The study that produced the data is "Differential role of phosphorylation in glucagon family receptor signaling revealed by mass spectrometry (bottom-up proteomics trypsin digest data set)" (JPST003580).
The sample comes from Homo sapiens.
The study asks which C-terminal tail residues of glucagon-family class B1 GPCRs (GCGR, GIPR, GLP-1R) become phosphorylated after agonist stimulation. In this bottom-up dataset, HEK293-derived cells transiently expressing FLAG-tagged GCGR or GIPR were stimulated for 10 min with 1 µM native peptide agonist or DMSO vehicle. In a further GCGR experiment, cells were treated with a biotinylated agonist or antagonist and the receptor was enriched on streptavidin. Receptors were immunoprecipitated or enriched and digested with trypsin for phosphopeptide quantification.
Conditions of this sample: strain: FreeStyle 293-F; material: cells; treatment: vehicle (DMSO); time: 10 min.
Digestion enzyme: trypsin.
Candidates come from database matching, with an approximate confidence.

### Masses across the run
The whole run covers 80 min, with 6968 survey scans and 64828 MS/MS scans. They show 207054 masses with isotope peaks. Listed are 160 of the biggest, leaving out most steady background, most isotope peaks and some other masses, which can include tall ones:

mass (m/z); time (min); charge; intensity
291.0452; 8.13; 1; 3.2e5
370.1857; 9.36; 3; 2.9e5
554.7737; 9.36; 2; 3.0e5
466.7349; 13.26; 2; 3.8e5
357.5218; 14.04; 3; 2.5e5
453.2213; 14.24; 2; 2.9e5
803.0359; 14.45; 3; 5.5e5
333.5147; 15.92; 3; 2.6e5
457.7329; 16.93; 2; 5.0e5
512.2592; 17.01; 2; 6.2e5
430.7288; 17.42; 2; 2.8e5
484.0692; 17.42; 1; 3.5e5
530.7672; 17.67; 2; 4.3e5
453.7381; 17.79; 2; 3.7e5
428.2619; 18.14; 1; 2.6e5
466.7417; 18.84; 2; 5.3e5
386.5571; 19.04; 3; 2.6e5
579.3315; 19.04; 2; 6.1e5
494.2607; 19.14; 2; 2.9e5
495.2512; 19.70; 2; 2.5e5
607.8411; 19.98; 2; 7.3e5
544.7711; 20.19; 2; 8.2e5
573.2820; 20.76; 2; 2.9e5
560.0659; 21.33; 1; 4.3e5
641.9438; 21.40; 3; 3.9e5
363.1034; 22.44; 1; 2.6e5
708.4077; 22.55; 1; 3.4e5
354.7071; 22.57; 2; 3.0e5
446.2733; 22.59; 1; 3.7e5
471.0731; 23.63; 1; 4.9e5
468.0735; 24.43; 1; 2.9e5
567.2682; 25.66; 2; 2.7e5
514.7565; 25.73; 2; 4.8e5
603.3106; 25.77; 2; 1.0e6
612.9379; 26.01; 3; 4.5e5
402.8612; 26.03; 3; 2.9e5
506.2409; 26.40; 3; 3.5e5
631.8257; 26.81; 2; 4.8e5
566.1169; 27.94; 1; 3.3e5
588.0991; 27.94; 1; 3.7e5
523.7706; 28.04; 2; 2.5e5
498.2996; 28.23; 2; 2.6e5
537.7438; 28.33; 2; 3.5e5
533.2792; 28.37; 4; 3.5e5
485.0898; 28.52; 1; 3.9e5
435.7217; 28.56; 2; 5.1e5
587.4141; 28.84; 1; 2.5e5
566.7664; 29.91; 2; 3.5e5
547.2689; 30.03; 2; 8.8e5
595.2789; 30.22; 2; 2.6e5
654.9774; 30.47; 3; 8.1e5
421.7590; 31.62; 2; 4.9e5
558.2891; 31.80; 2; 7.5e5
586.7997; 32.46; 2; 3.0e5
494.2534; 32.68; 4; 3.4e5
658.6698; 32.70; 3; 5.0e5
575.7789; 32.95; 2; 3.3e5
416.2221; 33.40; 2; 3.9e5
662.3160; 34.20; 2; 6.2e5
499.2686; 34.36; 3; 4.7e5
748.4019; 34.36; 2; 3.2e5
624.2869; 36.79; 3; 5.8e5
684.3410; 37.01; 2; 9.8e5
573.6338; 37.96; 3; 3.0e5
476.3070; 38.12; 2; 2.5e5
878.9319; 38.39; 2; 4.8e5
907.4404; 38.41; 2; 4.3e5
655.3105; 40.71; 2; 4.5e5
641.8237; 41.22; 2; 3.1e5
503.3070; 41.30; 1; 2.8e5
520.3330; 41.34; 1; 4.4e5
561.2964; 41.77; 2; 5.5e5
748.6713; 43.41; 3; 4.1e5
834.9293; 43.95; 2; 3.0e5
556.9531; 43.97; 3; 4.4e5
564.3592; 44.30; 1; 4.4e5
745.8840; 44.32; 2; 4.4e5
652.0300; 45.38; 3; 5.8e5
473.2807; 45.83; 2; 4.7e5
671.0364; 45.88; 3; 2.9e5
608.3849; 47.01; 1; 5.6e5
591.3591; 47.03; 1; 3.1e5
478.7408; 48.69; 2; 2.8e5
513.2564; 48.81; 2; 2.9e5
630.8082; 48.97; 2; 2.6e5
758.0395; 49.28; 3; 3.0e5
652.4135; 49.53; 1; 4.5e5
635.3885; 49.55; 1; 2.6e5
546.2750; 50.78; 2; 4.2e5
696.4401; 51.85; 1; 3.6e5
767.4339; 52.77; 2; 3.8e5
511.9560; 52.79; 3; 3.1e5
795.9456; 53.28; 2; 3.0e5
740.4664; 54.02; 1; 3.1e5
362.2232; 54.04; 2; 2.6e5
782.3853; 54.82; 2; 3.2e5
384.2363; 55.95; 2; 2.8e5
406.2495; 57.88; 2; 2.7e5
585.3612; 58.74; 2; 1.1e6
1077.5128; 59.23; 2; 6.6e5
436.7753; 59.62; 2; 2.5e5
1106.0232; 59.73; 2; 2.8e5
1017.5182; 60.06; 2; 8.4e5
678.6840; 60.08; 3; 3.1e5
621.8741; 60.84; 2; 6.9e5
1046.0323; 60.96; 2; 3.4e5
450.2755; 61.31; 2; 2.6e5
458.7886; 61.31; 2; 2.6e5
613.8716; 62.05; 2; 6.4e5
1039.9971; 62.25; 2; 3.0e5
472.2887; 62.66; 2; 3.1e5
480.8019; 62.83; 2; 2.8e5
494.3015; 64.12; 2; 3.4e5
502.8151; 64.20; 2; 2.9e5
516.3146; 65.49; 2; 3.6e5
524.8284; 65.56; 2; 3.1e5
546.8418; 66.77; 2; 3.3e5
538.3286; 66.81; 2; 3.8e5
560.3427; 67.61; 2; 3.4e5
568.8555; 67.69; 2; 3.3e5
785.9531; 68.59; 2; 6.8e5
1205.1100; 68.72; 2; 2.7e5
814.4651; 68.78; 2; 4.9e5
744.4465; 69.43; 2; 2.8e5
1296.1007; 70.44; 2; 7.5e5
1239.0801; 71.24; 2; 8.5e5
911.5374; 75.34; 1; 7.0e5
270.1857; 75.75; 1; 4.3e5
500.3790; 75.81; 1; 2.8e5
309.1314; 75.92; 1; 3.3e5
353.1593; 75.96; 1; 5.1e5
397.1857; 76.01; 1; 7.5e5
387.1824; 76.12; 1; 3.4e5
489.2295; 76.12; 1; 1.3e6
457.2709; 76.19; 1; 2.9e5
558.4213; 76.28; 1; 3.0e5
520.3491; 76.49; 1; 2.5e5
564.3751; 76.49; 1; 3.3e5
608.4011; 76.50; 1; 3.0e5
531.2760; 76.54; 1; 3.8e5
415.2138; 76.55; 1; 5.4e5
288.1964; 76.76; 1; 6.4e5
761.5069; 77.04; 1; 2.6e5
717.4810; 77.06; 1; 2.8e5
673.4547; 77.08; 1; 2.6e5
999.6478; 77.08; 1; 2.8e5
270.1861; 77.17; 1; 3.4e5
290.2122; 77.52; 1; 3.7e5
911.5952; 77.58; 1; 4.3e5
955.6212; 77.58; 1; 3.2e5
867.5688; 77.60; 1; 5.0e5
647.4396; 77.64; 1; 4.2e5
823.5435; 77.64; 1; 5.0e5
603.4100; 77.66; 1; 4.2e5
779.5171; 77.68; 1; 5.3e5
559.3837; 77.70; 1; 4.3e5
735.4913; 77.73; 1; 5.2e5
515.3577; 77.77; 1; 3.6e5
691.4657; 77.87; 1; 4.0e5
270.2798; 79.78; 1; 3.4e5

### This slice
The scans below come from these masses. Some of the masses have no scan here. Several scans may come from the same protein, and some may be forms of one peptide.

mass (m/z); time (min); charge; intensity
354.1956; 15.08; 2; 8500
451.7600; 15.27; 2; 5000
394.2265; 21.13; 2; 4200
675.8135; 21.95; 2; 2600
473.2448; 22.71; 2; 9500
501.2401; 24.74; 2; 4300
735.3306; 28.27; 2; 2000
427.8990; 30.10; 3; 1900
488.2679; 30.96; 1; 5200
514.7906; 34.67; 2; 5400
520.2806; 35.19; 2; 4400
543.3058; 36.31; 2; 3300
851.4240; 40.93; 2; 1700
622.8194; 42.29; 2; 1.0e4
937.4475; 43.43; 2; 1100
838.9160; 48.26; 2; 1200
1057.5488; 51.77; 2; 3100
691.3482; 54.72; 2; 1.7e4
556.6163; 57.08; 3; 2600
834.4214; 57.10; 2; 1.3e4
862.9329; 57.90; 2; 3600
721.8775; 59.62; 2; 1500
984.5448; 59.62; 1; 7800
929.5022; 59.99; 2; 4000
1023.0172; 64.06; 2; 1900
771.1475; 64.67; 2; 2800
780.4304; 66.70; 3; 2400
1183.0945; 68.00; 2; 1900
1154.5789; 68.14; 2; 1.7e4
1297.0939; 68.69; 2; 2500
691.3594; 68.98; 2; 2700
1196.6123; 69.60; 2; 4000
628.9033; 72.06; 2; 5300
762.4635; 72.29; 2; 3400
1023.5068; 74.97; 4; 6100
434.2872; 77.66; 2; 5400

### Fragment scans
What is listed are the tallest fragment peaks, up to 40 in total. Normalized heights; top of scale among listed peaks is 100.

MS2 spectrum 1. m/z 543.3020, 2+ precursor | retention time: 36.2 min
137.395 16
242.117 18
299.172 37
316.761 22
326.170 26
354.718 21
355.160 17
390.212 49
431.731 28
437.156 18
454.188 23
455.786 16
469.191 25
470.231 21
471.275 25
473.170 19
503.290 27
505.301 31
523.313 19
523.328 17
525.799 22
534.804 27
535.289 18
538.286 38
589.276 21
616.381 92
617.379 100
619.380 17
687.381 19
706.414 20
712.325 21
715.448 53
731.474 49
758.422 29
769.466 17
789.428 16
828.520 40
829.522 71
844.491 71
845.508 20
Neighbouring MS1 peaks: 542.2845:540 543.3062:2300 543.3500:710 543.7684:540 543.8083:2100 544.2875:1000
Candidate sequences: {"[Carbamidomethyl]-SPEVLLGSAR": "very likely, 85%"}
Source protein: Cyclin-dependent kinase 1 (CDK1, P06493)
Interpreted peaks:
mz,ion
242.117,b2
326.170,internal PEV
390.212,y4
470.231,b4
471.275,y9++
503.290,y5
616.381,y6
715.448,y7
844.491,y8

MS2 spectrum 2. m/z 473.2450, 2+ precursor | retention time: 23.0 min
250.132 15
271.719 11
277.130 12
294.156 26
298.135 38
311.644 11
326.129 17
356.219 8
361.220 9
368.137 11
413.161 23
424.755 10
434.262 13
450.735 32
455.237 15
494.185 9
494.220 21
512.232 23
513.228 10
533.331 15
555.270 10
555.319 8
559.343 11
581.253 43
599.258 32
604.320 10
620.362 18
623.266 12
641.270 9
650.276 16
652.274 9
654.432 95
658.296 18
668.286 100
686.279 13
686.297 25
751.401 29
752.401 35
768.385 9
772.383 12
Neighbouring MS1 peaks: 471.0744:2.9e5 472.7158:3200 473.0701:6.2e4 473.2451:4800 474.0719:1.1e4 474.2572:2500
Candidate sequences: {"[Carbamidomethyl]-HMSVSSIK": "likely, 80%", "H[Carbamidomethyl]MSVSSIK": "long shot, 10%"}
Positional isomers that this scan does not fully resolve.
Source protein: Replication protein A 32 kDa subunit (RPA2, P15927)
Interpreted peaks, taking the likeliest candidate:
mz,ion
298.135,a2
326.129,b2
413.161,b3
434.262,y4
494.220,b4-H2O
512.232,b4
533.331,y5
581.253,b5-H2O
599.258,b5
620.362,y6
658.296,a6
668.286,b6-H2O
686.297,b6
751.401,y7

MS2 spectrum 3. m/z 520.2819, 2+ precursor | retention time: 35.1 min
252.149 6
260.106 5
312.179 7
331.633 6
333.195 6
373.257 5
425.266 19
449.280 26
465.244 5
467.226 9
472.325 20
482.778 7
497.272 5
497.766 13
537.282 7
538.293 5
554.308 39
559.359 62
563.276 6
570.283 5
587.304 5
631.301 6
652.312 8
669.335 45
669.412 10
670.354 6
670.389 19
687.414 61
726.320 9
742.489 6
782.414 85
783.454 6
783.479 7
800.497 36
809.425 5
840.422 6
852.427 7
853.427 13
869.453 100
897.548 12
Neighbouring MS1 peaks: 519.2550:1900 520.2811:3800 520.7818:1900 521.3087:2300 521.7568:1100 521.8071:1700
Candidate sequences: no reliable match

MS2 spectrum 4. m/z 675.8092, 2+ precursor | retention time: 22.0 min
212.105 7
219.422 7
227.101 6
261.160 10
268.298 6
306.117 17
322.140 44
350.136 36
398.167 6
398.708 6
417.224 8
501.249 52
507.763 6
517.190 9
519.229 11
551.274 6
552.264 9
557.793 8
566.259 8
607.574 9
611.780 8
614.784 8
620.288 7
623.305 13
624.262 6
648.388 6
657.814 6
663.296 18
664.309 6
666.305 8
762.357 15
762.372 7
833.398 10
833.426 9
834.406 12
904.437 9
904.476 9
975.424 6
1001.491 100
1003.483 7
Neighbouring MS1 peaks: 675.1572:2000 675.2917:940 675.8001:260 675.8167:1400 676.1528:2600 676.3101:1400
Candidate sequences: {"[Carbamidomethyl]-YEPAAVSEQGDK": "long shot, 35%"}
Source protein: Sodium/potassium-transporting ATPase subunit alpha-1 (ATP1A1, P05023), if the peptide is right
Interpreted peaks:
mz,ion
227.101,internal EP
322.140,a2
350.136,b2
501.249,y10++
663.296,y6
762.357,y7
833.398,y8
904.437,y9
1001.491,y10

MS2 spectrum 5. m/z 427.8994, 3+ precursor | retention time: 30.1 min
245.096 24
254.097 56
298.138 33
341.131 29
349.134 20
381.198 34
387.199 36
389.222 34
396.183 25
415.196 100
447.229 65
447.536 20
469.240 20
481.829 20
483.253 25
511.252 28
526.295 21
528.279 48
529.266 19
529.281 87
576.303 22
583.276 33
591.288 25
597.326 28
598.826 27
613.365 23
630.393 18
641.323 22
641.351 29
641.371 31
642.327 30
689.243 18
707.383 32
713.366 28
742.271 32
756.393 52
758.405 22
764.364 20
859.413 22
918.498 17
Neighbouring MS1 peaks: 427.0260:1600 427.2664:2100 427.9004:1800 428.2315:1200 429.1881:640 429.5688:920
Candidate sequences: {"REELLDHLEK": "near certain, 99%"}
Source protein: Tropomodulin-1 (TMOD1, P28289)
Interpreted peaks:
mz,ion
387.199,a3
415.196,b3
447.229,b7++
511.252,b4-NH3
526.295,y4
528.279,b4
613.365,a5
641.323,y5
641.371,b5
756.393,b6

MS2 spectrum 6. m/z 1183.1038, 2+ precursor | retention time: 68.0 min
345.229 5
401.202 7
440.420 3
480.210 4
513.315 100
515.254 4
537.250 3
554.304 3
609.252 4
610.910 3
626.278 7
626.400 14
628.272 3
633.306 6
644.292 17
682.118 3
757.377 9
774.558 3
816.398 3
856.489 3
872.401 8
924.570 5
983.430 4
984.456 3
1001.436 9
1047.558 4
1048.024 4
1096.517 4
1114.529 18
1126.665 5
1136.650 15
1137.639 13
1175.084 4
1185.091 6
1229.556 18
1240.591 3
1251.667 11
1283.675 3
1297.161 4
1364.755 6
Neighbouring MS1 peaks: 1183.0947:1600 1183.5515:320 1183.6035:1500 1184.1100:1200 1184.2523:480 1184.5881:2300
Candidate sequences: {"[Carbamidomethyl]-TLENELDELDPDNALLPAGLR": "likely, 70%"}
Source protein: Tropomodulin-1 (TMOD1, P28289), if the peptide is right
Interpreted peaks:
mz,ion
345.229,y3
401.202,b3
513.315,y5
515.254,b4
626.278,b5-H2O
626.400,y6
644.292,b5
757.377,b6
872.401,b7
924.570,y9
983.430,b8-H2O
1001.436,b8
1096.517,b9-H2O
1114.529,b9
1136.650,y11
1229.556,b10
1251.667,y12
1364.755,y13

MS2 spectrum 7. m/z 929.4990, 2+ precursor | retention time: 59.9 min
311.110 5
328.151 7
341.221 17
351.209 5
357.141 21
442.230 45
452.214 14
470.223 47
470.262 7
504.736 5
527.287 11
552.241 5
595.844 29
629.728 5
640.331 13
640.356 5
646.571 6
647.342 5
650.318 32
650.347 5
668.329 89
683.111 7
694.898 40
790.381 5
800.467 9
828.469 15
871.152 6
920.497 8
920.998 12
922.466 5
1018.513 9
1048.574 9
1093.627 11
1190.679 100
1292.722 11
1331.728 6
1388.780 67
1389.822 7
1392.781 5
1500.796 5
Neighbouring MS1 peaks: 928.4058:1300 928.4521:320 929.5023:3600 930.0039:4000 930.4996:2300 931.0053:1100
Candidate sequences: {"DSGPLPTPPGVSLLGEPPK": "near certain, 99%"}
Source protein: Isoform 2 of Ribonucleoprotein PTB-binding 1 (RAVER1, Q8IY67-2)
Interpreted peaks:
mz,ion
341.221,y3
357.141,b4
442.230,a5
452.214,b5-H2O
470.223,b5
470.262,y4
527.287,y5
595.844,y12++
640.331,a7
640.356,y6
650.318,b7-H2O
668.329,b7
694.898,y14++
828.469,y17++
920.497,parent-H2O++
920.998,parent-NH3++
1018.513,b11
1093.627,y11
1190.679,y12
1331.728,b14
1388.780,y14

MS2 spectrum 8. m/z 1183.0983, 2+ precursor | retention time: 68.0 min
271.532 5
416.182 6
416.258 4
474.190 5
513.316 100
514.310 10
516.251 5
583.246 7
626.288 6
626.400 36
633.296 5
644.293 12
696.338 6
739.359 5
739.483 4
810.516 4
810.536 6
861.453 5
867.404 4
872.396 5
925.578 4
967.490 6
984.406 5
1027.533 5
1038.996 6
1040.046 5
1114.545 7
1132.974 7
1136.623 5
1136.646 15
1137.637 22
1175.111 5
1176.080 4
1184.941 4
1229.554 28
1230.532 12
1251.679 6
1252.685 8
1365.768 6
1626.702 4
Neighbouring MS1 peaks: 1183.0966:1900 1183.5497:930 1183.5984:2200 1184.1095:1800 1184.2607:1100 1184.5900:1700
Candidate sequences: {"[Carbamidomethyl]-TLENELDELDPDNALLPAGLR": "long shot, 30%"}
Source protein: Tropomodulin-1 (TMOD1, P28289), if the peptide is right
Interpreted peaks:
mz,ion
416.258,y4
513.316,y5
626.288,b5-H2O
626.400,y6
644.293,b5
739.359,b6-H2O
739.483,y7
810.516,y8
861.453,y16++
872.396,b7
984.406,b8-NH3
1038.996,y19-NH3++
1114.545,b9
1136.646,y11
1229.554,b10
1251.679,y12
1252.685,y12 isotope
1626.702,b14

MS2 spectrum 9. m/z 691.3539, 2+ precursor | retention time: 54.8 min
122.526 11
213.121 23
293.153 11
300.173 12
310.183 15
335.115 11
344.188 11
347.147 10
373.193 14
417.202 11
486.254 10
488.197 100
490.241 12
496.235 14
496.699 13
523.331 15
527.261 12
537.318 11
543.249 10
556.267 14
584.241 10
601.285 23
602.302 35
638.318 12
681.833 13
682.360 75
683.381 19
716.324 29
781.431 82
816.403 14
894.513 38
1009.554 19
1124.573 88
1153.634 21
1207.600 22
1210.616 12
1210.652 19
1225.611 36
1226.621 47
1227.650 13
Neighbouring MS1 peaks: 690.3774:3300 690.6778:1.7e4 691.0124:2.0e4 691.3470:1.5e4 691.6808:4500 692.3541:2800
Candidate sequences: {"[Carbamidomethyl]-VTDDLVC[Carbamidomethyl]LVYK": "very likely, 90%"}
Source protein: Signal recognition particle 9 kDa protein (SRP9, P49458)
Interpreted peaks:
mz,ion
293.153,y2-NH3
373.193,internal LVC[Carbamidomethyl]
488.197,b4
601.285,b5
682.360,y5
781.431,y6
894.513,y7
1009.554,y8
1124.573,y9
1207.600,y10-H2O
1225.611,y10
1226.621,y10 isotope

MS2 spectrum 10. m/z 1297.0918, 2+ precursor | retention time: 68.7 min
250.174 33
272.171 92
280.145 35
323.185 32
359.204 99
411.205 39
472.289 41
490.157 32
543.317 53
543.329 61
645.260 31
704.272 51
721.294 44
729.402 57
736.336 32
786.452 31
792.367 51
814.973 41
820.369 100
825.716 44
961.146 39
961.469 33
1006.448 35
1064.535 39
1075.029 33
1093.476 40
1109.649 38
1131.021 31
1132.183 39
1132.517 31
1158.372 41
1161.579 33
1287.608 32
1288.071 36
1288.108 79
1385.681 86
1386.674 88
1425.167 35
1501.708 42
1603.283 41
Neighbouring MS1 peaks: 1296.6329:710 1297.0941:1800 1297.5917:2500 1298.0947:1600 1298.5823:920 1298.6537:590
Candidate sequences: {"[Carbamidomethyl]-GAFC[Carbamidomethyl]DLVWSDPEDVDTWAISPR": "toss-up, 55%"}
Source protein: Serine/threonine-protein phosphatase 6 catalytic subunit (PPP6C, O00743), if the peptide is right
Interpreted peaks:
mz,ion
272.171,y2
359.204,y3
472.289,y4
543.329,y5
721.294,b6
729.402,y6
820.369,b7
1006.448,b8
1093.476,b9
1131.021,y19++
1288.071,parent-H2O++
1385.681,y12
1386.674,y12 isotope

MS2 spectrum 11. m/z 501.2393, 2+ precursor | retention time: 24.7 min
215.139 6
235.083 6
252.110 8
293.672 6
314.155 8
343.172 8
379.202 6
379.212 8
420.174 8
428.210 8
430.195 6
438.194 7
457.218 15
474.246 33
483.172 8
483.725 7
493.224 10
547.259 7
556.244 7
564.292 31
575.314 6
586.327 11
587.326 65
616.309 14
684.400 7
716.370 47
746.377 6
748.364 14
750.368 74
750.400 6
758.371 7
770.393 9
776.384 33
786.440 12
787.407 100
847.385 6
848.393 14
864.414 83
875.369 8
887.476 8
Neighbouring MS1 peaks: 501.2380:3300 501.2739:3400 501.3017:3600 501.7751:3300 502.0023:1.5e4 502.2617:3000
Candidate sequences: {"HNWGQGFR": "near certain, 98%"}
Source protein: Derlin-1 (DERL1, Q9BUN8)
Interpreted peaks:
mz,ion
235.083,b2-NH3
252.110,b2
379.212,y3
420.174,b3-H2O
438.194,b3
547.259,y5-NH3
564.292,y5
750.368,y6
847.385,y7-NH3
864.414,y7

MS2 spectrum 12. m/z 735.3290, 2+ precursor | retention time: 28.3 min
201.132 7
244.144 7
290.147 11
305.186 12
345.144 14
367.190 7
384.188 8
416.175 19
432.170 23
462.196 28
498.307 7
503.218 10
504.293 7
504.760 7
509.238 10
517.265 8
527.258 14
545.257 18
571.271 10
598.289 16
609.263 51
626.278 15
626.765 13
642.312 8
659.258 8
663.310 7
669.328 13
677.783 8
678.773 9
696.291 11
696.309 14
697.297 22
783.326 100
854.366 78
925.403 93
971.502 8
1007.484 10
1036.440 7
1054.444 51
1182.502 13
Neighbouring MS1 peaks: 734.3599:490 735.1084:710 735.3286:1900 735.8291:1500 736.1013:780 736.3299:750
Candidate sequences: {"LSSQEAASSFGDDR": "near certain, 99%"}
Source protein: Propionyl-CoA carboxylase alpha chain, mitochondrial (PCCA, P05165)
Interpreted peaks:
mz,ion
290.147,y2
416.175,internal SQEA
432.170,internal SSQE
462.196,y4
517.265,a5
545.257,b5
598.289,b6-H2O
609.263,y5
626.765,y12-NH3++
669.328,b7-H2O
696.291,y6
783.326,y7
854.366,y8
925.403,y9
1036.440,y10-H2O
1054.444,y10
1182.502,y11

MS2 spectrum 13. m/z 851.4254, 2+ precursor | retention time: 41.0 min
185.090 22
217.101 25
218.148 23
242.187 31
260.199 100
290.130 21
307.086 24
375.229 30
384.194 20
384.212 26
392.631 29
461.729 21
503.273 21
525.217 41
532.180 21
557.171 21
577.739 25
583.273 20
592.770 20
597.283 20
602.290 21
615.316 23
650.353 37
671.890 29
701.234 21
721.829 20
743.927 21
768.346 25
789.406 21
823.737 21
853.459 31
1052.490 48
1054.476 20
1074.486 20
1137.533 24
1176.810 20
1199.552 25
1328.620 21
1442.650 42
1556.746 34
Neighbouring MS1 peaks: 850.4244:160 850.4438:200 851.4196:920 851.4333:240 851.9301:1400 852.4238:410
Candidate sequences: {"[Carbamidomethyl]-AC[Carbamidomethyl]PRPEGLNFQDLK": "long shot, 35%"}
Source protein: Replication protein A 32 kDa subunit (RPA2, P15927), if the peptide is right
Interpreted peaks:
mz,ion
242.187,y2-H2O
260.199,y2
375.229,y3
503.273,y4
525.217,b4-NH3
650.353,y5
721.829,b12++
768.346,b6
1052.490,b9
1199.552,b10
1442.650,b12
1556.746,y13-NH3

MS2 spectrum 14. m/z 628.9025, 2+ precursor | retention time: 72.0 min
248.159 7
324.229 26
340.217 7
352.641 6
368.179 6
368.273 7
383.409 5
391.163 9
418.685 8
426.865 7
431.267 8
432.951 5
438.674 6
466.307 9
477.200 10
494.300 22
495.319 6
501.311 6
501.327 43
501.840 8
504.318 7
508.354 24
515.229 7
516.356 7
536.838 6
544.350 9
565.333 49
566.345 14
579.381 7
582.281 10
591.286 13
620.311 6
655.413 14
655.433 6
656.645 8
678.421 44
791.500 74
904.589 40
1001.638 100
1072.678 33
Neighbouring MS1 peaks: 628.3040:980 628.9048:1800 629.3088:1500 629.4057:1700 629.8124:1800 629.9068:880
Candidate sequences: {"ALAPLLLAFVTK": "near certain, 99%"}
Source protein: Ran GTPase-activating protein 1 (RANGAP1, P46060)
Interpreted peaks:
mz,ion
248.159,y2
324.229,internal PLL
431.267,internal LAFV
466.307,b5
494.300,y4
501.327,y9++
536.838,y10++
565.333,y5
579.381,b6
655.413,internal PLLLAF
678.421,y6
791.500,y7
904.589,y8
1001.638,y9
1072.678,y10

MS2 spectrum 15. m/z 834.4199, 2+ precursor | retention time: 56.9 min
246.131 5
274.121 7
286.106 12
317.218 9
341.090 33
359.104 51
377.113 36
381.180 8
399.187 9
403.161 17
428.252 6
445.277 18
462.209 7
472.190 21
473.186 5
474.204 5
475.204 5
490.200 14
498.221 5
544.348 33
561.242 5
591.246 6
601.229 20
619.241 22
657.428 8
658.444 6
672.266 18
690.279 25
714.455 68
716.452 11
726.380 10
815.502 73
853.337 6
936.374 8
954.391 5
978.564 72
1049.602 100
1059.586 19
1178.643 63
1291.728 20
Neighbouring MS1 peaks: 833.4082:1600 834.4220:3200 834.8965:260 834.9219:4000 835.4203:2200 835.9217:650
Candidate sequences: {"ESC[Carbamidomethyl]LEAYTGIVQGLK": "near certain, 99%"}
Source protein: Importin subunit beta-1 (KPNB1, Q14974)
Interpreted peaks:
mz,ion
274.121,internal C[Carbamidomethyl]L
317.218,y3
359.104,b3-H2O
377.113,b3
428.252,y4-NH3
445.277,y4
472.190,b4-H2O
474.204,internal C[Carbamidomethyl]LEA
490.200,b4
544.348,y5
591.246,a5
601.229,b5-H2O
619.241,b5
657.428,y6
672.266,b6-H2O
690.279,b6
714.455,y7
726.380,y13++
815.502,y8
853.337,b7
936.374,b8-H2O
954.391,b8
978.564,y9
1049.602,y10
1178.643,y11
1291.728,y12

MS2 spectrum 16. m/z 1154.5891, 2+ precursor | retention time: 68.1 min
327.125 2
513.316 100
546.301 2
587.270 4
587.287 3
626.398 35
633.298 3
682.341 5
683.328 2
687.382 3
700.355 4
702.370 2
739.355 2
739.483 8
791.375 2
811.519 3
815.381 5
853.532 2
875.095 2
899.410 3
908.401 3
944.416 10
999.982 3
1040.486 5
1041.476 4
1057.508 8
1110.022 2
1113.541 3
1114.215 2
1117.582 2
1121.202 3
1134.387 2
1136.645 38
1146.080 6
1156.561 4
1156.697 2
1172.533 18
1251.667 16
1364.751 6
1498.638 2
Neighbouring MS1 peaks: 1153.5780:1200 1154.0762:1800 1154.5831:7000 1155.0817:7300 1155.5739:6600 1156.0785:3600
Candidate sequences: {"TLENELDELDPDNALLPAGLR": "near certain, 99%"}
Source protein: Tropomodulin-1 (TMOD1, P28289)
Interpreted peaks:
mz,ion
513.316,y5
587.270,b5
626.398,y6
682.341,b6-H2O
683.328,b6-NH3
700.355,b6
739.483,y7
815.381,b7
944.416,b8
1040.486,b9-NH3
1057.508,b9
1136.645,y11
1146.080,parent-NH3++
1172.533,b10
1251.667,y12
1364.751,y13
1498.638,b13

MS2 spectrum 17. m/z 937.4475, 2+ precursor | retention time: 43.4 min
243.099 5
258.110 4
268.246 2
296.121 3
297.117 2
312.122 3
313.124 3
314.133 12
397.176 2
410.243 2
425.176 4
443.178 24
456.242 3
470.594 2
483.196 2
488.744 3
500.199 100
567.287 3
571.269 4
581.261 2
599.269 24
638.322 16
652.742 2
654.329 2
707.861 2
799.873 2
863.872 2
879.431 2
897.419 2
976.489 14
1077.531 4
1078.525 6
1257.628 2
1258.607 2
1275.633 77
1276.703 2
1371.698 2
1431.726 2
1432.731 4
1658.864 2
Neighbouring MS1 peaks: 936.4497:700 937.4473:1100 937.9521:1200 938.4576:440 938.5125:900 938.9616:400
Candidate sequences: {"[Acetyl]-AEAEGVPTTPGPASGSTFR": "near certain, 99%"}
Source protein: Reticulophagy regulator 3 (RETREG3, Q86VR2)
Interpreted peaks:
mz,ion
243.099,b2
258.110,internal AEG
296.121,b3-H2O
314.133,b3
443.178,b4
488.744,y10++
500.199,b5
567.287,y5
571.269,a6
581.261,b6-H2O
599.269,b6
638.322,y13++
654.329,y6
707.861,y15-NH3++
879.431,y9
976.489,y10
1077.531,y11
1257.628,y13-H2O
1258.607,y13-NH3
1275.633,y13
1431.726,y15

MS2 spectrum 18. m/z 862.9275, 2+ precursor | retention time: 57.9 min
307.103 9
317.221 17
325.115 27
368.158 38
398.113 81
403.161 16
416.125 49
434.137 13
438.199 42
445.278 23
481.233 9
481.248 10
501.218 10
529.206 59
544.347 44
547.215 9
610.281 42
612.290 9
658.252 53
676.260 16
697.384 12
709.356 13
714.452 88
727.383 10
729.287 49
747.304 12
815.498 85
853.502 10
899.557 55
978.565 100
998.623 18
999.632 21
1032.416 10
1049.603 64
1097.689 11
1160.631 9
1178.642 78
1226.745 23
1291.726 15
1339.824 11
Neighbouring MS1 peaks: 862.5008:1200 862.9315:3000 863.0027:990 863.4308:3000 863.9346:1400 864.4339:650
Against scan 15, the neutral mass is about 57.02 Da heavier. The peaks in common include that scan's y4, y5, y7, y8, y9, y10, y11 and y12. Shifted by that mass: scan 15's b3 to 434.137, b4 to 547.215, b5 to 676.260, b6 to 747.304.
Candidate sequences: {"[Carbamidomethyl]-ESC[Carbamidomethyl]LEAYTGIVQGLK": "toss-up, 60%", "E[Carbamidomethyl]SC[Carbamidomethyl]LEAYTGIVQGLK": "long shot, 10%"}
Positional isomers that this scan does not fully resolve.
Source protein: Importin subunit beta-1 (KPNB1, Q14974), if the peptide is right
Interpreted peaks, taking the likeliest candidate:
mz,ion
317.221,y3
416.125,b3-H2O
434.137,b3
445.278,y4
529.206,b4-H2O
544.347,y5
547.215,b4
658.252,b5-H2O
676.260,b5
714.452,y7
729.287,b6-H2O
747.304,b6
815.498,y8
978.565,y9
1049.603,y10
1160.631,y11-H2O
1178.642,y11
1291.726,y12

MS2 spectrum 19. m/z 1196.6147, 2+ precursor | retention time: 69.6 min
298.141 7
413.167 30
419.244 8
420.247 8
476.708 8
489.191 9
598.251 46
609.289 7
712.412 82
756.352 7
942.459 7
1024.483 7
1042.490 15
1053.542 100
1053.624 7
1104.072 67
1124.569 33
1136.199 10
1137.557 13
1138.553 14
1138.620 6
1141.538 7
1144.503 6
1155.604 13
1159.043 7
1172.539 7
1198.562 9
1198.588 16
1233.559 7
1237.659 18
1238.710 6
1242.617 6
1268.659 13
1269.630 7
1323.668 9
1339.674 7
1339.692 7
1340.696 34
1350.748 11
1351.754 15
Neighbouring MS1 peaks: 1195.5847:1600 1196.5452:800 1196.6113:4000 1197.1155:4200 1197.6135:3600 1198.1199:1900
Candidate sequences: {"[Carbamidomethyl]-GAPAEDPVFTILAPEDPPVPFR": "toss-up, 40%"}
Source protein: UPF0449 protein C19orf25 (C19orf25, Q9UFG5), if the peptide is right
Interpreted peaks:
mz,ion
298.141,internal PAE
413.167,internal PAED
419.244,y3
598.251,b6
609.289,internal PAEDPV
712.412,y6
1024.483,b10-H2O
1042.490,b10
1053.542,y9
1104.072,y20++
1124.569,y10
1137.557,b11-H2O
1138.553,b11-H2O isotope
1237.659,y11
1268.659,b12
1339.692,b13
1350.748,y12
1351.754,y12 isotope

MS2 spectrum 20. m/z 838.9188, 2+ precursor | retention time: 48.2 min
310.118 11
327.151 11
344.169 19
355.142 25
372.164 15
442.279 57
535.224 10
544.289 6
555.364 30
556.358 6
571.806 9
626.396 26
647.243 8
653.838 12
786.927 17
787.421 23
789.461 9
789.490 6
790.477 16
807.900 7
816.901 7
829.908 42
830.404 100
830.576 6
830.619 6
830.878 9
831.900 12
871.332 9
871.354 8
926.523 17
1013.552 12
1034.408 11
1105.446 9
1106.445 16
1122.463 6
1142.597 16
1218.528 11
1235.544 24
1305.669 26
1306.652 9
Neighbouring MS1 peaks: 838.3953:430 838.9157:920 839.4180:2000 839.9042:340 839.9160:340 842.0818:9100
Candidate sequences: {"[Carbamidomethyl]-QWYESHYALPLGR": "long shot, 30%"}
Source protein: Small ribosomal subunit protein eS8 (RPS8, P62241), if the peptide is right
Interpreted peaks:
mz,ion
344.169,a2
355.142,b2-NH3
372.164,b2
442.279,y4
535.224,b3
555.364,y5
571.806,y10++
626.396,y6
647.243,b4-NH3
789.461,y7
829.908,parent-H2O++
830.404,parent-NH3++
871.332,b6-NH3
926.523,y8
1013.552,y9
1034.408,b7-NH3
1105.446,b8-NH3
1122.463,b8
1142.597,y10
1218.528,b9-NH3
1235.544,b9
1305.669,y11

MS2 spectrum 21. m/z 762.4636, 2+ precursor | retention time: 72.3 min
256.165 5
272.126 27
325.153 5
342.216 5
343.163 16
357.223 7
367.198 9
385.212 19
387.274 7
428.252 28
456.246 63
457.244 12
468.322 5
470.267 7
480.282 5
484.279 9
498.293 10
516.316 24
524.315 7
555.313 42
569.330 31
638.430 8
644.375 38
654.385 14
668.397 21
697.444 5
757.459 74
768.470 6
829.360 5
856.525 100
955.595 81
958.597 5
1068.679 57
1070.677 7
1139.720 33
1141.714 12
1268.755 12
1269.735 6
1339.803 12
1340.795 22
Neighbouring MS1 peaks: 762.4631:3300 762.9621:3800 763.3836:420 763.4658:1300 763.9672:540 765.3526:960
Candidate sequences: {"IAAEALVVLQELVR": "near certain, 99%"}
Source protein: Cullin-associated NEDD8-dissociated protein 2 (CAND2, O75155)
Interpreted peaks:
mz,ion
256.165,b3
272.126,internal AAE
343.163,internal AAEA
367.198,b4-H2O
385.212,b4
387.274,y3
428.252,a5
456.246,b5
484.279,internal LQEL
516.316,y4
569.330,b6
644.375,y5
668.397,b7
757.459,y6
856.525,y7
955.595,y8
1068.679,y9
1139.720,y10
1268.755,y11
1339.803,y12

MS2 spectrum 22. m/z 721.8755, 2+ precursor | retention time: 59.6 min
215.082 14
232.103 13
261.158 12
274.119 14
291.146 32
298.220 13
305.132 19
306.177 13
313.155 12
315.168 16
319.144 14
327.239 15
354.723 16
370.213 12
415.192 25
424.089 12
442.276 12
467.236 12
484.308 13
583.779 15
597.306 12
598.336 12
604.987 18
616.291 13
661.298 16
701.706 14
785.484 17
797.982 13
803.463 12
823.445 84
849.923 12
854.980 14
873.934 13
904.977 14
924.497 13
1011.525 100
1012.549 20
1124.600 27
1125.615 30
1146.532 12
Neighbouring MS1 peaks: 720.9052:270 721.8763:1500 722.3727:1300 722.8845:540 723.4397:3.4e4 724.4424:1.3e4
Candidate sequences: {"[Carbamidomethyl]-NFLSTPQFLYR": "likely, 70%"}
Source protein: Derlin-1 (DERL1, Q9BUN8), if the peptide is right
Interpreted peaks:
mz,ion
291.146,a2
319.144,b2
415.192,b3-NH3
598.336,y4
823.445,y6
924.497,y7
1011.525,y8
1124.600,y9

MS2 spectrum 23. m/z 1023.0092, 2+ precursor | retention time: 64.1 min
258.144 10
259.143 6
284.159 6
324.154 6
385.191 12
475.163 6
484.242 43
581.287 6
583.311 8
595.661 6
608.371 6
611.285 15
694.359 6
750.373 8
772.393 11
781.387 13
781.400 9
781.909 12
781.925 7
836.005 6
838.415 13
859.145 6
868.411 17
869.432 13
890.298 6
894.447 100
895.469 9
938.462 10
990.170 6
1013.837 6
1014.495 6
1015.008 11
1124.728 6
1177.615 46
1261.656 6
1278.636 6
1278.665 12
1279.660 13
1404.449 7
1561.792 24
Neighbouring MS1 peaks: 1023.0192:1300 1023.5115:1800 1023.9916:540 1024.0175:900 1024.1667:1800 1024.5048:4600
Candidate sequences: {"[Carbamidomethyl]-LSPEPWTPETGLVTDAFK": "toss-up, 40%"}
Source protein: Fatty acid CoA ligase Acsl3 (ACSL3, O95573) (or a close relative), if the peptide is right
Interpreted peaks:
mz,ion
258.144,b2
324.154,internal PEP
484.242,b4
581.287,b5
611.285,internal PEPWT
772.393,y14-H2O++
781.400,y14++
868.411,b7
894.447,y16++
1014.495,parent-NH3++
1177.615,y11
1261.656,y12-NH3
1278.665,y12
1279.660,y12 isotope
1561.792,y14

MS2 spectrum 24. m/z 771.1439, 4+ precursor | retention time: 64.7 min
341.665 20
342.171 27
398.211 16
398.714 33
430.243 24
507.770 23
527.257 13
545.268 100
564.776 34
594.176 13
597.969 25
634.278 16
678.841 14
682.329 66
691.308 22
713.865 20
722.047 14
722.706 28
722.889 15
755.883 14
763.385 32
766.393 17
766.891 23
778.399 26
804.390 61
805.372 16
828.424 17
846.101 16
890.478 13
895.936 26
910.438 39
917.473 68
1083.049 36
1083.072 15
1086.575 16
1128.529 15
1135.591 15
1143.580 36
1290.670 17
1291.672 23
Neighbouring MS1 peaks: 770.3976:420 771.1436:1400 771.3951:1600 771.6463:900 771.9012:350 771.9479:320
Candidate sequences: {"EREEFLIPIYHQVAVQFADLHDTPGR as its M+1 isotope": "toss-up, 45%", "EREEFLIPIYHQ[Deamidated]VAVQFADLHDTPGR": "long shot, 30%", "EREEFLIPIYHQVAVQ[Deamidated]FADLHDTPGR": "long shot, 10%"}
Source protein: Acetyl-CoA carboxylase 1 (ACACA, Q13085)
Interpreted peaks, taking the likeliest candidate:
mz,ion
341.665,y6++
398.211,y7++
398.714,y7++ isotope
430.243,y4
507.770,b8++
527.257,y5-H2O
545.268,y5
564.776,y10++
682.329,y6
691.308,b5
713.865,y13++
722.047,y19+++
763.385,y14++
766.393,parent-H2O++++
778.399,b12++
804.390,b6
846.101,b21+++
895.936,y16++
910.438,y8
917.473,b7
1128.529,y10
1143.580,b19++
1290.670,b10
1291.672,b10 isotope

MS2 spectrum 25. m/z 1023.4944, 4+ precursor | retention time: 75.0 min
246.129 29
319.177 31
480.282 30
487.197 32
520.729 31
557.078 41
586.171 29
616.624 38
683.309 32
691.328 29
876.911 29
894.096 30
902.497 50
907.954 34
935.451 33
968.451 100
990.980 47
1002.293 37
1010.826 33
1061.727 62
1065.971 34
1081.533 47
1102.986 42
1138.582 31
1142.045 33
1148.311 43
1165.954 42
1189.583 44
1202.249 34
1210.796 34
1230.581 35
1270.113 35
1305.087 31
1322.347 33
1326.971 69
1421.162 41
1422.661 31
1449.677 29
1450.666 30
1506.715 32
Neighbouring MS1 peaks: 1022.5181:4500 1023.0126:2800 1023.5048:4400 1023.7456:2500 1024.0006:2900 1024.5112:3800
Candidate sequences: unidentified

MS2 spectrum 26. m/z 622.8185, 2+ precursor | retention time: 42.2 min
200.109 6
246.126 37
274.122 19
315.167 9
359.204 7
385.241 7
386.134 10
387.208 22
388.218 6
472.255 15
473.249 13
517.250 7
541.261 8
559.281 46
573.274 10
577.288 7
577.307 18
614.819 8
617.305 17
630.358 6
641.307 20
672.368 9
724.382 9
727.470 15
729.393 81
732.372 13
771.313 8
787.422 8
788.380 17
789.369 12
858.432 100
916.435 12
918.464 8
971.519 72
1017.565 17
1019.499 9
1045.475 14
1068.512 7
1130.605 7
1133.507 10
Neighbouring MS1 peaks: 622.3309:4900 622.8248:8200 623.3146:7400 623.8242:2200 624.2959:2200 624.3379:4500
Candidate sequences: {"C[Carbamidomethyl]LIEGLSAEPR": "near certain, 99%"}
Source protein: Importin subunit beta-1 (KPNB1, Q14974)
Interpreted peaks:
mz,ion
246.126,a2
274.122,b2
387.208,b3
472.255,y4
559.281,y5
573.274,b5
672.368,y6
729.393,y7
858.432,y8
971.519,y9

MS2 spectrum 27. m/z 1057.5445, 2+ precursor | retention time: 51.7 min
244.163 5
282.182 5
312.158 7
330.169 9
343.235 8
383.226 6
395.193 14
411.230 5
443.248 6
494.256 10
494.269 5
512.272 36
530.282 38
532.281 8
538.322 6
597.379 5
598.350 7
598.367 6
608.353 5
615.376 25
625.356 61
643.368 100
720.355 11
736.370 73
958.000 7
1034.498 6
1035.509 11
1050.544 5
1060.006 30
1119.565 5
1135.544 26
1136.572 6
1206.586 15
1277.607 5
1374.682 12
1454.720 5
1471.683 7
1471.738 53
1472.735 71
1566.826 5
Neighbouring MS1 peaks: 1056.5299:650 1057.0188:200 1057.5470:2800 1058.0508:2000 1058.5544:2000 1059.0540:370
Candidate sequences: {"TVLSELPPAATGSGLATNVC[Carbamidomethyl]R": "very likely, 90%"}
Source protein: Cullin-associated NEDD8-dissociated protein 2 (CAND2, O75155)
Interpreted peaks:
mz,ion
312.158,internal LSE-H2O
330.169,internal LSE
383.226,b4-H2O
443.248,internal LSEL
512.272,b5-H2O
530.282,b5
615.376,a6
625.356,b6-H2O
643.368,b6
720.355,y6
736.370,y15++
1034.498,y10
1135.544,y11
1206.586,y12
1277.607,y13
1374.682,y14
1454.720,y15-NH3
1471.738,y15
1472.735,y15 isotope
1566.826,b17

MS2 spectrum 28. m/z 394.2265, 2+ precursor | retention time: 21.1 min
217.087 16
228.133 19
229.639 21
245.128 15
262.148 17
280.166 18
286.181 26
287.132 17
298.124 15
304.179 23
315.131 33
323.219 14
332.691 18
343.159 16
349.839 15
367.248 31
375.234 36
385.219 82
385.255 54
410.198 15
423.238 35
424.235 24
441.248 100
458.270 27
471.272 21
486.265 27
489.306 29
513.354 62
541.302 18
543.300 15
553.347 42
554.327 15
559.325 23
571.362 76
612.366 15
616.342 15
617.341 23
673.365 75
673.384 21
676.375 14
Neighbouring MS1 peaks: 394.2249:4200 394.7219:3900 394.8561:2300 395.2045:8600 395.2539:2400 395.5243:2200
Candidate sequences: not identified

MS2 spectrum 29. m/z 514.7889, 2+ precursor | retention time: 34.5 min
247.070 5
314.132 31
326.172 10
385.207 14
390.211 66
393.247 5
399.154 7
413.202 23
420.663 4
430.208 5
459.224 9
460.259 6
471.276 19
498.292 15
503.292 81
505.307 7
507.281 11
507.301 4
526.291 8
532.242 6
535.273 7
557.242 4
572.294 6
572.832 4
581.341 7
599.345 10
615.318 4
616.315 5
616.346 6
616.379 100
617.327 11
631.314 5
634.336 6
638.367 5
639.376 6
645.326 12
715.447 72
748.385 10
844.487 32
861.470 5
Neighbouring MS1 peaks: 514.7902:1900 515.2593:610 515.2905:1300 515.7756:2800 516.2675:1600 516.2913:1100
Against scan 1, this peptide measures about 57.03 Da lighter. Recurring here: scan 1's y4, y5, y6, y7, y8 and y9++. Moved by the same mass: scan 1's b4 to 413.202.
Candidate sequences: {"SPEVLLGSAR": "near certain, 99%"}
Source protein: Cyclin-dependent kinase 1 (CDK1, P06493)
Interpreted peaks:
mz,ion
314.132,b3
326.172,internal PEV
385.207,a4
390.211,y4
413.202,b4
471.276,y9++
498.292,a5
503.292,y5
526.291,b5
599.345,y6-NH3
616.379,y6
639.376,b6
715.447,y7
844.487,y8

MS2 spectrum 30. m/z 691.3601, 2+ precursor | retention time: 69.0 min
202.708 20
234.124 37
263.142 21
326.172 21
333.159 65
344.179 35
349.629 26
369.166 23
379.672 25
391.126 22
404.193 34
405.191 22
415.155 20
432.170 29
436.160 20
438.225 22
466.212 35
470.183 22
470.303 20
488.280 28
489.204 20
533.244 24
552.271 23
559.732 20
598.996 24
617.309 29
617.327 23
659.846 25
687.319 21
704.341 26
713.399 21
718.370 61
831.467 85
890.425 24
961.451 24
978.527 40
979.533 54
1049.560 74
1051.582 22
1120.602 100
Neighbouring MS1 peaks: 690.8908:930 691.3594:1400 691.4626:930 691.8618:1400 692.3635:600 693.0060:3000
Candidate sequences: {"[Carbamidomethyl]-GFAAFLTELAER": "likely, 65%"}
Source protein: Condensin complex subunit 1 (NCAPD2, Q15021), if the peptide is right
Interpreted peaks:
mz,ion
234.124,a2
326.172,internal LTE-H2O
333.159,b3
344.179,internal LTE
404.193,b4
488.280,y4
533.244,b5-H2O
617.327,y5
718.370,y6
831.467,y7
978.527,y8
1049.560,y9
1120.602,y10

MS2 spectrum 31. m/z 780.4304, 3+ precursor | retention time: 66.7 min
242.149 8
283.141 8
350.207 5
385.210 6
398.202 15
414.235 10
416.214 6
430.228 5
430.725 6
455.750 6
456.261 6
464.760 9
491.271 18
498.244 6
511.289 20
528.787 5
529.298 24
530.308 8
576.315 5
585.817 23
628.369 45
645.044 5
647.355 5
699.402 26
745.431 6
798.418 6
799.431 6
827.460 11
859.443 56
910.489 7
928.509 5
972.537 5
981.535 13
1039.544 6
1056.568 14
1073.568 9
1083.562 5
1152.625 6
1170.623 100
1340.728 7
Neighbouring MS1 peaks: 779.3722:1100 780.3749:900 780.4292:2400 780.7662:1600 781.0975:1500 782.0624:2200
Candidate sequences: {"[Carbamidomethyl]-IASSIVAQTAGIPTLPWSGSGLR": "likely, 70%"}
Source protein: Acetyl-CoA carboxylase 1 (ACACA, Q13085), if the peptide is right
Interpreted peaks:
mz,ion
242.149,b2
398.202,b4-H2O
416.214,b4
430.228,y8++
511.289,b5-H2O
529.298,b5
576.315,y6
585.817,y11++
628.369,b6
699.402,b7
827.460,b8
859.443,y8
910.489,b9-H2O
928.509,b9
972.537,y9
981.535,b10-H2O
1039.544,b11-NH3
1056.568,b11
1073.568,y10
1152.625,b12-NH3
1170.623,y11
1340.728,y13

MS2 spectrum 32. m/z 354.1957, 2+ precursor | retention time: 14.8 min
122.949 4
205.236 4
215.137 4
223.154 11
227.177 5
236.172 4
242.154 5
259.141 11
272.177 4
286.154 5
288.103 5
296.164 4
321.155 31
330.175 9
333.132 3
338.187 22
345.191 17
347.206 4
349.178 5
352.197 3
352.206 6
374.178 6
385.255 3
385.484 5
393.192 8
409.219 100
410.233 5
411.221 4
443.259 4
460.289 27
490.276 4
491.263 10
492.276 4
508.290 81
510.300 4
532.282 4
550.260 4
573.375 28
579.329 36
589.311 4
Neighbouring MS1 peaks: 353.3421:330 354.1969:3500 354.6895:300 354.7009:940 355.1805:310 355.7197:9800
Candidate sequences: no reliable match

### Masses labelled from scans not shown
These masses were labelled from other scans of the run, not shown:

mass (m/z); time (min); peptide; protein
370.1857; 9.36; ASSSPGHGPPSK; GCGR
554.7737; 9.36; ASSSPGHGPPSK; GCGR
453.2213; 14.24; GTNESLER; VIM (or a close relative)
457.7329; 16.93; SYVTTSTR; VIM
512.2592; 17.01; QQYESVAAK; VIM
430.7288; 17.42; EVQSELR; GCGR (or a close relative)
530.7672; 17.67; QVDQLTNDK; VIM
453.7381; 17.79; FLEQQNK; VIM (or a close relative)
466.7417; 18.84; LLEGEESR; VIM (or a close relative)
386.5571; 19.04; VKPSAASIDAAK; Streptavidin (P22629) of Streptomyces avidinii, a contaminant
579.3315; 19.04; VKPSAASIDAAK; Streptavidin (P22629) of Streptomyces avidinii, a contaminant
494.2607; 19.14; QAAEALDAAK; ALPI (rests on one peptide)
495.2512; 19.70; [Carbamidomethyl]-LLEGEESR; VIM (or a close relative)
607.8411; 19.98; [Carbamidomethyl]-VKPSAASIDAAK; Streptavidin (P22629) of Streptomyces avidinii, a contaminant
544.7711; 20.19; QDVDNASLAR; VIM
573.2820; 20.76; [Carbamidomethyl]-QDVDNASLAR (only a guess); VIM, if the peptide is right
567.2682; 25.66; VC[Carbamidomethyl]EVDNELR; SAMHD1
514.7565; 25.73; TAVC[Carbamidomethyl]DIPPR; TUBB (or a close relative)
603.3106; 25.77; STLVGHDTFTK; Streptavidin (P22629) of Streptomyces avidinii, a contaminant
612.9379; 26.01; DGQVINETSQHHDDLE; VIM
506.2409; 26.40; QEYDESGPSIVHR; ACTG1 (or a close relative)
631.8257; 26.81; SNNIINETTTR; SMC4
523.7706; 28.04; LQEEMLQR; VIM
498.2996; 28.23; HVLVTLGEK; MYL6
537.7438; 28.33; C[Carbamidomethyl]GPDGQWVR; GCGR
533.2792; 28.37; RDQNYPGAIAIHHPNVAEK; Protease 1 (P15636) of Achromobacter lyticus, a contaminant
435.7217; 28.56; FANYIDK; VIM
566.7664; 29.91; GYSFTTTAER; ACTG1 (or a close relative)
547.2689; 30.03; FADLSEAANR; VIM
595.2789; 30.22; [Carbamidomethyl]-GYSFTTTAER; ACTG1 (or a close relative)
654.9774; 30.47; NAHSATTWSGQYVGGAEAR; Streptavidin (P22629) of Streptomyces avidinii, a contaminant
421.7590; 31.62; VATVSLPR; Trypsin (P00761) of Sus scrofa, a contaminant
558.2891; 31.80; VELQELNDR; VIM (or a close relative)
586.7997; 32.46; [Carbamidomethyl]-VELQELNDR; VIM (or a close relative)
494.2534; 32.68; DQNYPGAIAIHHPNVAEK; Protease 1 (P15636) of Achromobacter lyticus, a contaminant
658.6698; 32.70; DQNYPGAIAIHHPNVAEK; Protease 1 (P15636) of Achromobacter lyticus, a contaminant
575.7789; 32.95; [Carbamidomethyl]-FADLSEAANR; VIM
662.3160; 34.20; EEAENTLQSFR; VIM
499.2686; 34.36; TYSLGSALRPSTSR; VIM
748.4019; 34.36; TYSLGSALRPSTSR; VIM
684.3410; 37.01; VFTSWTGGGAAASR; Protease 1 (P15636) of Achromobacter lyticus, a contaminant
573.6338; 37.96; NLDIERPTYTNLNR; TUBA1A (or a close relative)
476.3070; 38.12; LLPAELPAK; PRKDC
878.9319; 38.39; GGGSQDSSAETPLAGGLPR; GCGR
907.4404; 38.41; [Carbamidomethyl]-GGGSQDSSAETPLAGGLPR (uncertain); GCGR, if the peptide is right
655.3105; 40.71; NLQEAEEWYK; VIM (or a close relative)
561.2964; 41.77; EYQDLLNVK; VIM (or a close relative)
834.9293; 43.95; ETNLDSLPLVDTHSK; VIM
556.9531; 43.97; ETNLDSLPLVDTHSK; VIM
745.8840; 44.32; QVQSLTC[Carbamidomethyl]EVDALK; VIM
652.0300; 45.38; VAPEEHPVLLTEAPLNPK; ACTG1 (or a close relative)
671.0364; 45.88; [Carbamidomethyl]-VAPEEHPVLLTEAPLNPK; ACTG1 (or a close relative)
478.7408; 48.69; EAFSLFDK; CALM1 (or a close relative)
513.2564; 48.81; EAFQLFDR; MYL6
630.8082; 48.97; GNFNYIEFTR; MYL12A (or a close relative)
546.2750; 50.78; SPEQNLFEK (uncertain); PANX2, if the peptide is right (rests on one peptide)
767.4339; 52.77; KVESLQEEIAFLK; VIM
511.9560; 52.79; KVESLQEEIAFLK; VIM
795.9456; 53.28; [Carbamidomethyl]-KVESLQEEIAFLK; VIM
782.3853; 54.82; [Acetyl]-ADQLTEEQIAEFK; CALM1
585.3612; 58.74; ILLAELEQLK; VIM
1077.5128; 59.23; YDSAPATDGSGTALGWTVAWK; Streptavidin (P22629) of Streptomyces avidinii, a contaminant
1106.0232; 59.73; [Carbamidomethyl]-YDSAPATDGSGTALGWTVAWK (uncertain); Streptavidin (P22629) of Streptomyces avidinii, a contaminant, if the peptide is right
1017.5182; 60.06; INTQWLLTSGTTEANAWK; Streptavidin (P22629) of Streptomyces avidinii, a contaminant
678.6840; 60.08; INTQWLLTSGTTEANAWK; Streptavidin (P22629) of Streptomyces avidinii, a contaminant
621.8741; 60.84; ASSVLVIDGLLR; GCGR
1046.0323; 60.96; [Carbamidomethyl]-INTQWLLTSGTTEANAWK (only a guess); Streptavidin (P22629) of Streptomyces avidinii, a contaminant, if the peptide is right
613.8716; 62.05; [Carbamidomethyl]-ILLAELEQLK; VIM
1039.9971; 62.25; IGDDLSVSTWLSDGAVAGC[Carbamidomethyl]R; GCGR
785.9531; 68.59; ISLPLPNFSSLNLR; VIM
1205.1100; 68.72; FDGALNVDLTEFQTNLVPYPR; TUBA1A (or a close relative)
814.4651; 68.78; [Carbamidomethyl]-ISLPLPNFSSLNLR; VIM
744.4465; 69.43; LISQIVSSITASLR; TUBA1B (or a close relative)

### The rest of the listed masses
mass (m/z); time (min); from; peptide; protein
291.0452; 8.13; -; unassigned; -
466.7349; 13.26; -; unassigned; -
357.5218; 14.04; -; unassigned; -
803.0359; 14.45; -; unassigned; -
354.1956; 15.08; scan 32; unassigned; -
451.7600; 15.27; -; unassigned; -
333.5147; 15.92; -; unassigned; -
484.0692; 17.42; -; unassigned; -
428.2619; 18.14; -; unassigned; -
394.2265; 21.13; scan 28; unassigned; -
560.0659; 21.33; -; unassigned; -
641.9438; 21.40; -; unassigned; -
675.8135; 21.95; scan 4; [Carbamidomethyl]-YEPAAVSEQGDK (only a guess); ATP1A1, if the peptide is right
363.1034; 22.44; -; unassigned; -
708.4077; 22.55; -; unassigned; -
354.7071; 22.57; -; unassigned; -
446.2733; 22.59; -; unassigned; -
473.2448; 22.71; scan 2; [Carbamidomethyl]-HMSVSSIK (site uncertain); RPA2
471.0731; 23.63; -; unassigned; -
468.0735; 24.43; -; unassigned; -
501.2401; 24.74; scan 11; HNWGQGFR; DERL1
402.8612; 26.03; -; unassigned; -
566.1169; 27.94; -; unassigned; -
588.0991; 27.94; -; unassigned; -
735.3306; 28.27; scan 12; LSSQEAASSFGDDR; PCCA
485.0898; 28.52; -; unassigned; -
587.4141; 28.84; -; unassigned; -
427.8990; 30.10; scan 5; REELLDHLEK; TMOD1
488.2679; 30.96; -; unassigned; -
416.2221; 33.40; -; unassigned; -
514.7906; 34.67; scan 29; SPEVLLGSAR; CDK1
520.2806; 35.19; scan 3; unassigned; -
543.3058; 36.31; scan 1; [Carbamidomethyl]-SPEVLLGSAR; CDK1
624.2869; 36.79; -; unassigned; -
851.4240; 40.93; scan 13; [Carbamidomethyl]-AC[Carbamidomethyl]PRPEGLNFQDLK (only a guess); RPA2, if the peptide is right
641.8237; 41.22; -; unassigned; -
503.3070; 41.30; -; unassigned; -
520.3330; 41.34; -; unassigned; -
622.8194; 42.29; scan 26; C[Carbamidomethyl]LIEGLSAEPR; KPNB1
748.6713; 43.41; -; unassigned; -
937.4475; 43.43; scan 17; [Acetyl]-AEAEGVPTTPGPASGSTFR; RETREG3
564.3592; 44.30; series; probably a PEG-type polymer or detergent, one of a series 44.026 Da apart in neutral mass; -
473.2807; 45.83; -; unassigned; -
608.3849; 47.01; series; probably a PEG-type polymer or detergent, one of a series 44.026 Da apart in neutral mass; -
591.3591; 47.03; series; probably a PEG-type polymer or detergent, one of a series 44.026 Da apart in neutral mass; -
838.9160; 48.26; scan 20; [Carbamidomethyl]-QWYESHYALPLGR (only a guess); RPS8, if the peptide is right
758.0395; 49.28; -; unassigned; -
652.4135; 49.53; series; probably a PEG-type polymer or detergent, one of a series 44.026 Da apart in neutral mass; -
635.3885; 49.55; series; probably a PEG-type polymer or detergent, one of a series 44.026 Da apart in neutral mass; -
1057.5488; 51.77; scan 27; TVLSELPPAATGSGLATNVC[Carbamidomethyl]R; CAND2
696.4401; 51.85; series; probably a PEG-type polymer or detergent, one of a series 44.026 Da apart in neutral mass; -
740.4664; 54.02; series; probably a PEG-type polymer or detergent, one of a series 44.026 Da apart in neutral mass; -
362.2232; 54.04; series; probably a PEG-type polymer or detergent, one of a series 44.026 Da apart in neutral mass; -
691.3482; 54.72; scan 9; [Carbamidomethyl]-VTDDLVC[Carbamidomethyl]LVYK; SRP9
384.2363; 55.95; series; probably a PEG-type polymer or detergent, one of a series 44.026 Da apart in neutral mass; -
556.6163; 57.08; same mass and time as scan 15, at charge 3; ESC[Carbamidomethyl]LEAYTGIVQGLK; KPNB1
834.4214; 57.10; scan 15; ESC[Carbamidomethyl]LEAYTGIVQGLK; KPNB1
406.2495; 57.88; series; probably a PEG-type polymer or detergent, one of a series 44.026 Da apart in neutral mass; -
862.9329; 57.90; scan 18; [Carbamidomethyl]-ESC[Carbamidomethyl]LEAYTGIVQGLK (uncertain); KPNB1, if the peptide is right
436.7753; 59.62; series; probably a PEG-type polymer or detergent, one of a series 44.026 Da apart in neutral mass; -
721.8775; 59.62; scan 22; [Carbamidomethyl]-NFLSTPQFLYR (uncertain); DERL1, if the peptide is right
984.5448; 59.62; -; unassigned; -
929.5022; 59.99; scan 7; DSGPLPTPPGVSLLGEPPK; RAVER1
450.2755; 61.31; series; probably a PEG-type polymer or detergent, one of a series 44.026 Da apart in neutral mass; -
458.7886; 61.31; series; probably a PEG-type polymer or detergent, one of a series 44.026 Da apart in neutral mass; -
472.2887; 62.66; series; probably a PEG-type polymer or detergent, one of a series 44.026 Da apart in neutral mass; -
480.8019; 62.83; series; probably a PEG-type polymer or detergent, one of a series 44.026 Da apart in neutral mass; -
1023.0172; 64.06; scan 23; [Carbamidomethyl]-LSPEPWTPETGLVTDAFK (only a guess); ACSL3 (or a close relative), if the peptide is right
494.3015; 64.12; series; probably a PEG-type polymer or detergent, one of a series 44.026 Da apart in neutral mass; -
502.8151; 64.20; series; probably a PEG-type polymer or detergent, one of a series 44.026 Da apart in neutral mass; -
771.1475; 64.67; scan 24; EREEFLIPIYHQVAVQFADLHDTPGR as its M+1 isotope (modification uncertain); ACACA
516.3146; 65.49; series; probably a PEG-type polymer or detergent, one of a series 44.026 Da apart in neutral mass; -
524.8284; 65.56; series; probably a PEG-type polymer or detergent, one of a series 44.026 Da apart in neutral mass; -
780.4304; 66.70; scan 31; [Carbamidomethyl]-IASSIVAQTAGIPTLPWSGSGLR (uncertain); ACACA, if the peptide is right
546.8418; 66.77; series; probably a PEG-type polymer or detergent, one of a series 44.026 Da apart in neutral mass; -
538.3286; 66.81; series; probably a PEG-type polymer or detergent, one of a series 44.026 Da apart in neutral mass; -
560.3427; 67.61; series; probably a PEG-type polymer or detergent, one of a series 44.026 Da apart in neutral mass; -
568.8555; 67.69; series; probably a PEG-type polymer or detergent, one of a series 44.026 Da apart in neutral mass; -
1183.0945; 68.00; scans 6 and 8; [Carbamidomethyl]-TLENELDELDPDNALLPAGLR (uncertain); TMOD1, if the peptide is right
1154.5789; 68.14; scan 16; TLENELDELDPDNALLPAGLR; TMOD1
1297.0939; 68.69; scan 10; [Carbamidomethyl]-GAFC[Carbamidomethyl]DLVWSDPEDVDTWAISPR (uncertain); PPP6C, if the peptide is right
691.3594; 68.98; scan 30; [Carbamidomethyl]-GFAAFLTELAER (uncertain); NCAPD2, if the peptide is right
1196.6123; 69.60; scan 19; [Carbamidomethyl]-GAPAEDPVFTILAPEDPPVPFR (only a guess); C19orf25, if the peptide is right
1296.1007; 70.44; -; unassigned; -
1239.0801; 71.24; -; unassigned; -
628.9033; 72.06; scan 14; ALAPLLLAFVTK; RANGAP1
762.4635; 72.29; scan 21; IAAEALVVLQELVR; CAND2
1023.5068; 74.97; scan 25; unassigned; -
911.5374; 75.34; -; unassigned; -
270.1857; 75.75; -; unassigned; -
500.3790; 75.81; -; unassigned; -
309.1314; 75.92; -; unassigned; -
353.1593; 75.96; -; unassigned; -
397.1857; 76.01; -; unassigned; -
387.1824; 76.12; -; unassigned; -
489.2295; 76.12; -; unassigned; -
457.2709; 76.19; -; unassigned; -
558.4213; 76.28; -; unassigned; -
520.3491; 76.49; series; probably a PEG-type polymer or detergent, one of a series 44.026 Da apart in neutral mass; -
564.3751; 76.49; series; probably a PEG-type polymer or detergent, one of a series 44.026 Da apart in neutral mass; -
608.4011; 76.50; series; probably a PEG-type polymer or detergent, one of a series 44.026 Da apart in neutral mass; -
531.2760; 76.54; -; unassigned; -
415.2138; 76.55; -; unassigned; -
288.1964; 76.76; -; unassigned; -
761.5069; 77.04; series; probably a PEG-type polymer or detergent, one of a series 44.026 Da apart in neutral mass; -
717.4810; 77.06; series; probably a PEG-type polymer or detergent, one of a series 44.026 Da apart in neutral mass; -
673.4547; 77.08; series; probably a PEG-type polymer or detergent, one of a series 44.026 Da apart in neutral mass; -
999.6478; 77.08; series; probably a PEG-type polymer or detergent, one of a series 44.026 Da apart in neutral mass; -
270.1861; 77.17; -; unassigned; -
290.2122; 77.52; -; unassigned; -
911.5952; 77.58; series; probably a PEG-type polymer or detergent, one of a series 44.026 Da apart in neutral mass; -
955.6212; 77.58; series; probably a PEG-type polymer or detergent, one of a series 44.026 Da apart in neutral mass; -
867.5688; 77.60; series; probably a PEG-type polymer or detergent, one of a series 44.026 Da apart in neutral mass; -
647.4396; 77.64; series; probably a PEG-type polymer or detergent, one of a series 44.026 Da apart in neutral mass; -
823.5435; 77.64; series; probably a PEG-type polymer or detergent, one of a series 44.026 Da apart in neutral mass; -
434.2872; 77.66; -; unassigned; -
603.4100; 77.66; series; probably a PEG-type polymer or detergent, one of a series 44.026 Da apart in neutral mass; -
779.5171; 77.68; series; probably a PEG-type polymer or detergent, one of a series 44.026 Da apart in neutral mass; -
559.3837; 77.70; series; probably a PEG-type polymer or detergent, one of a series 44.026 Da apart in neutral mass; -
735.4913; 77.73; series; probably a PEG-type polymer or detergent, one of a series 44.026 Da apart in neutral mass; -
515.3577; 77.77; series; probably a PEG-type polymer or detergent, one of a series 44.026 Da apart in neutral mass; -
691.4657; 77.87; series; probably a PEG-type polymer or detergent, one of a series 44.026 Da apart in neutral mass; -
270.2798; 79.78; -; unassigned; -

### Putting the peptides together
- Scans 5 and 16: 2 peptides of Tropomodulin-1 (TMOD1, P28289). These scans cover residues 29-49 and 64-73 of its 359 residues. Scans 6 and 8 may belong here too.
- Scans 15 and 26: 2 peptides of Importin subunit beta-1 (KPNB1, Q14974). These scans cover residues 455-465 and 763-777 of its 876 residues. Scan 18 may belong here too.
- Scans 21 and 27: 2 peptides of Cullin-associated NEDD8-dissociated protein 2 (CAND2, O75155). These scans cover residues 112-132 and 537-550 of its 1236 residues.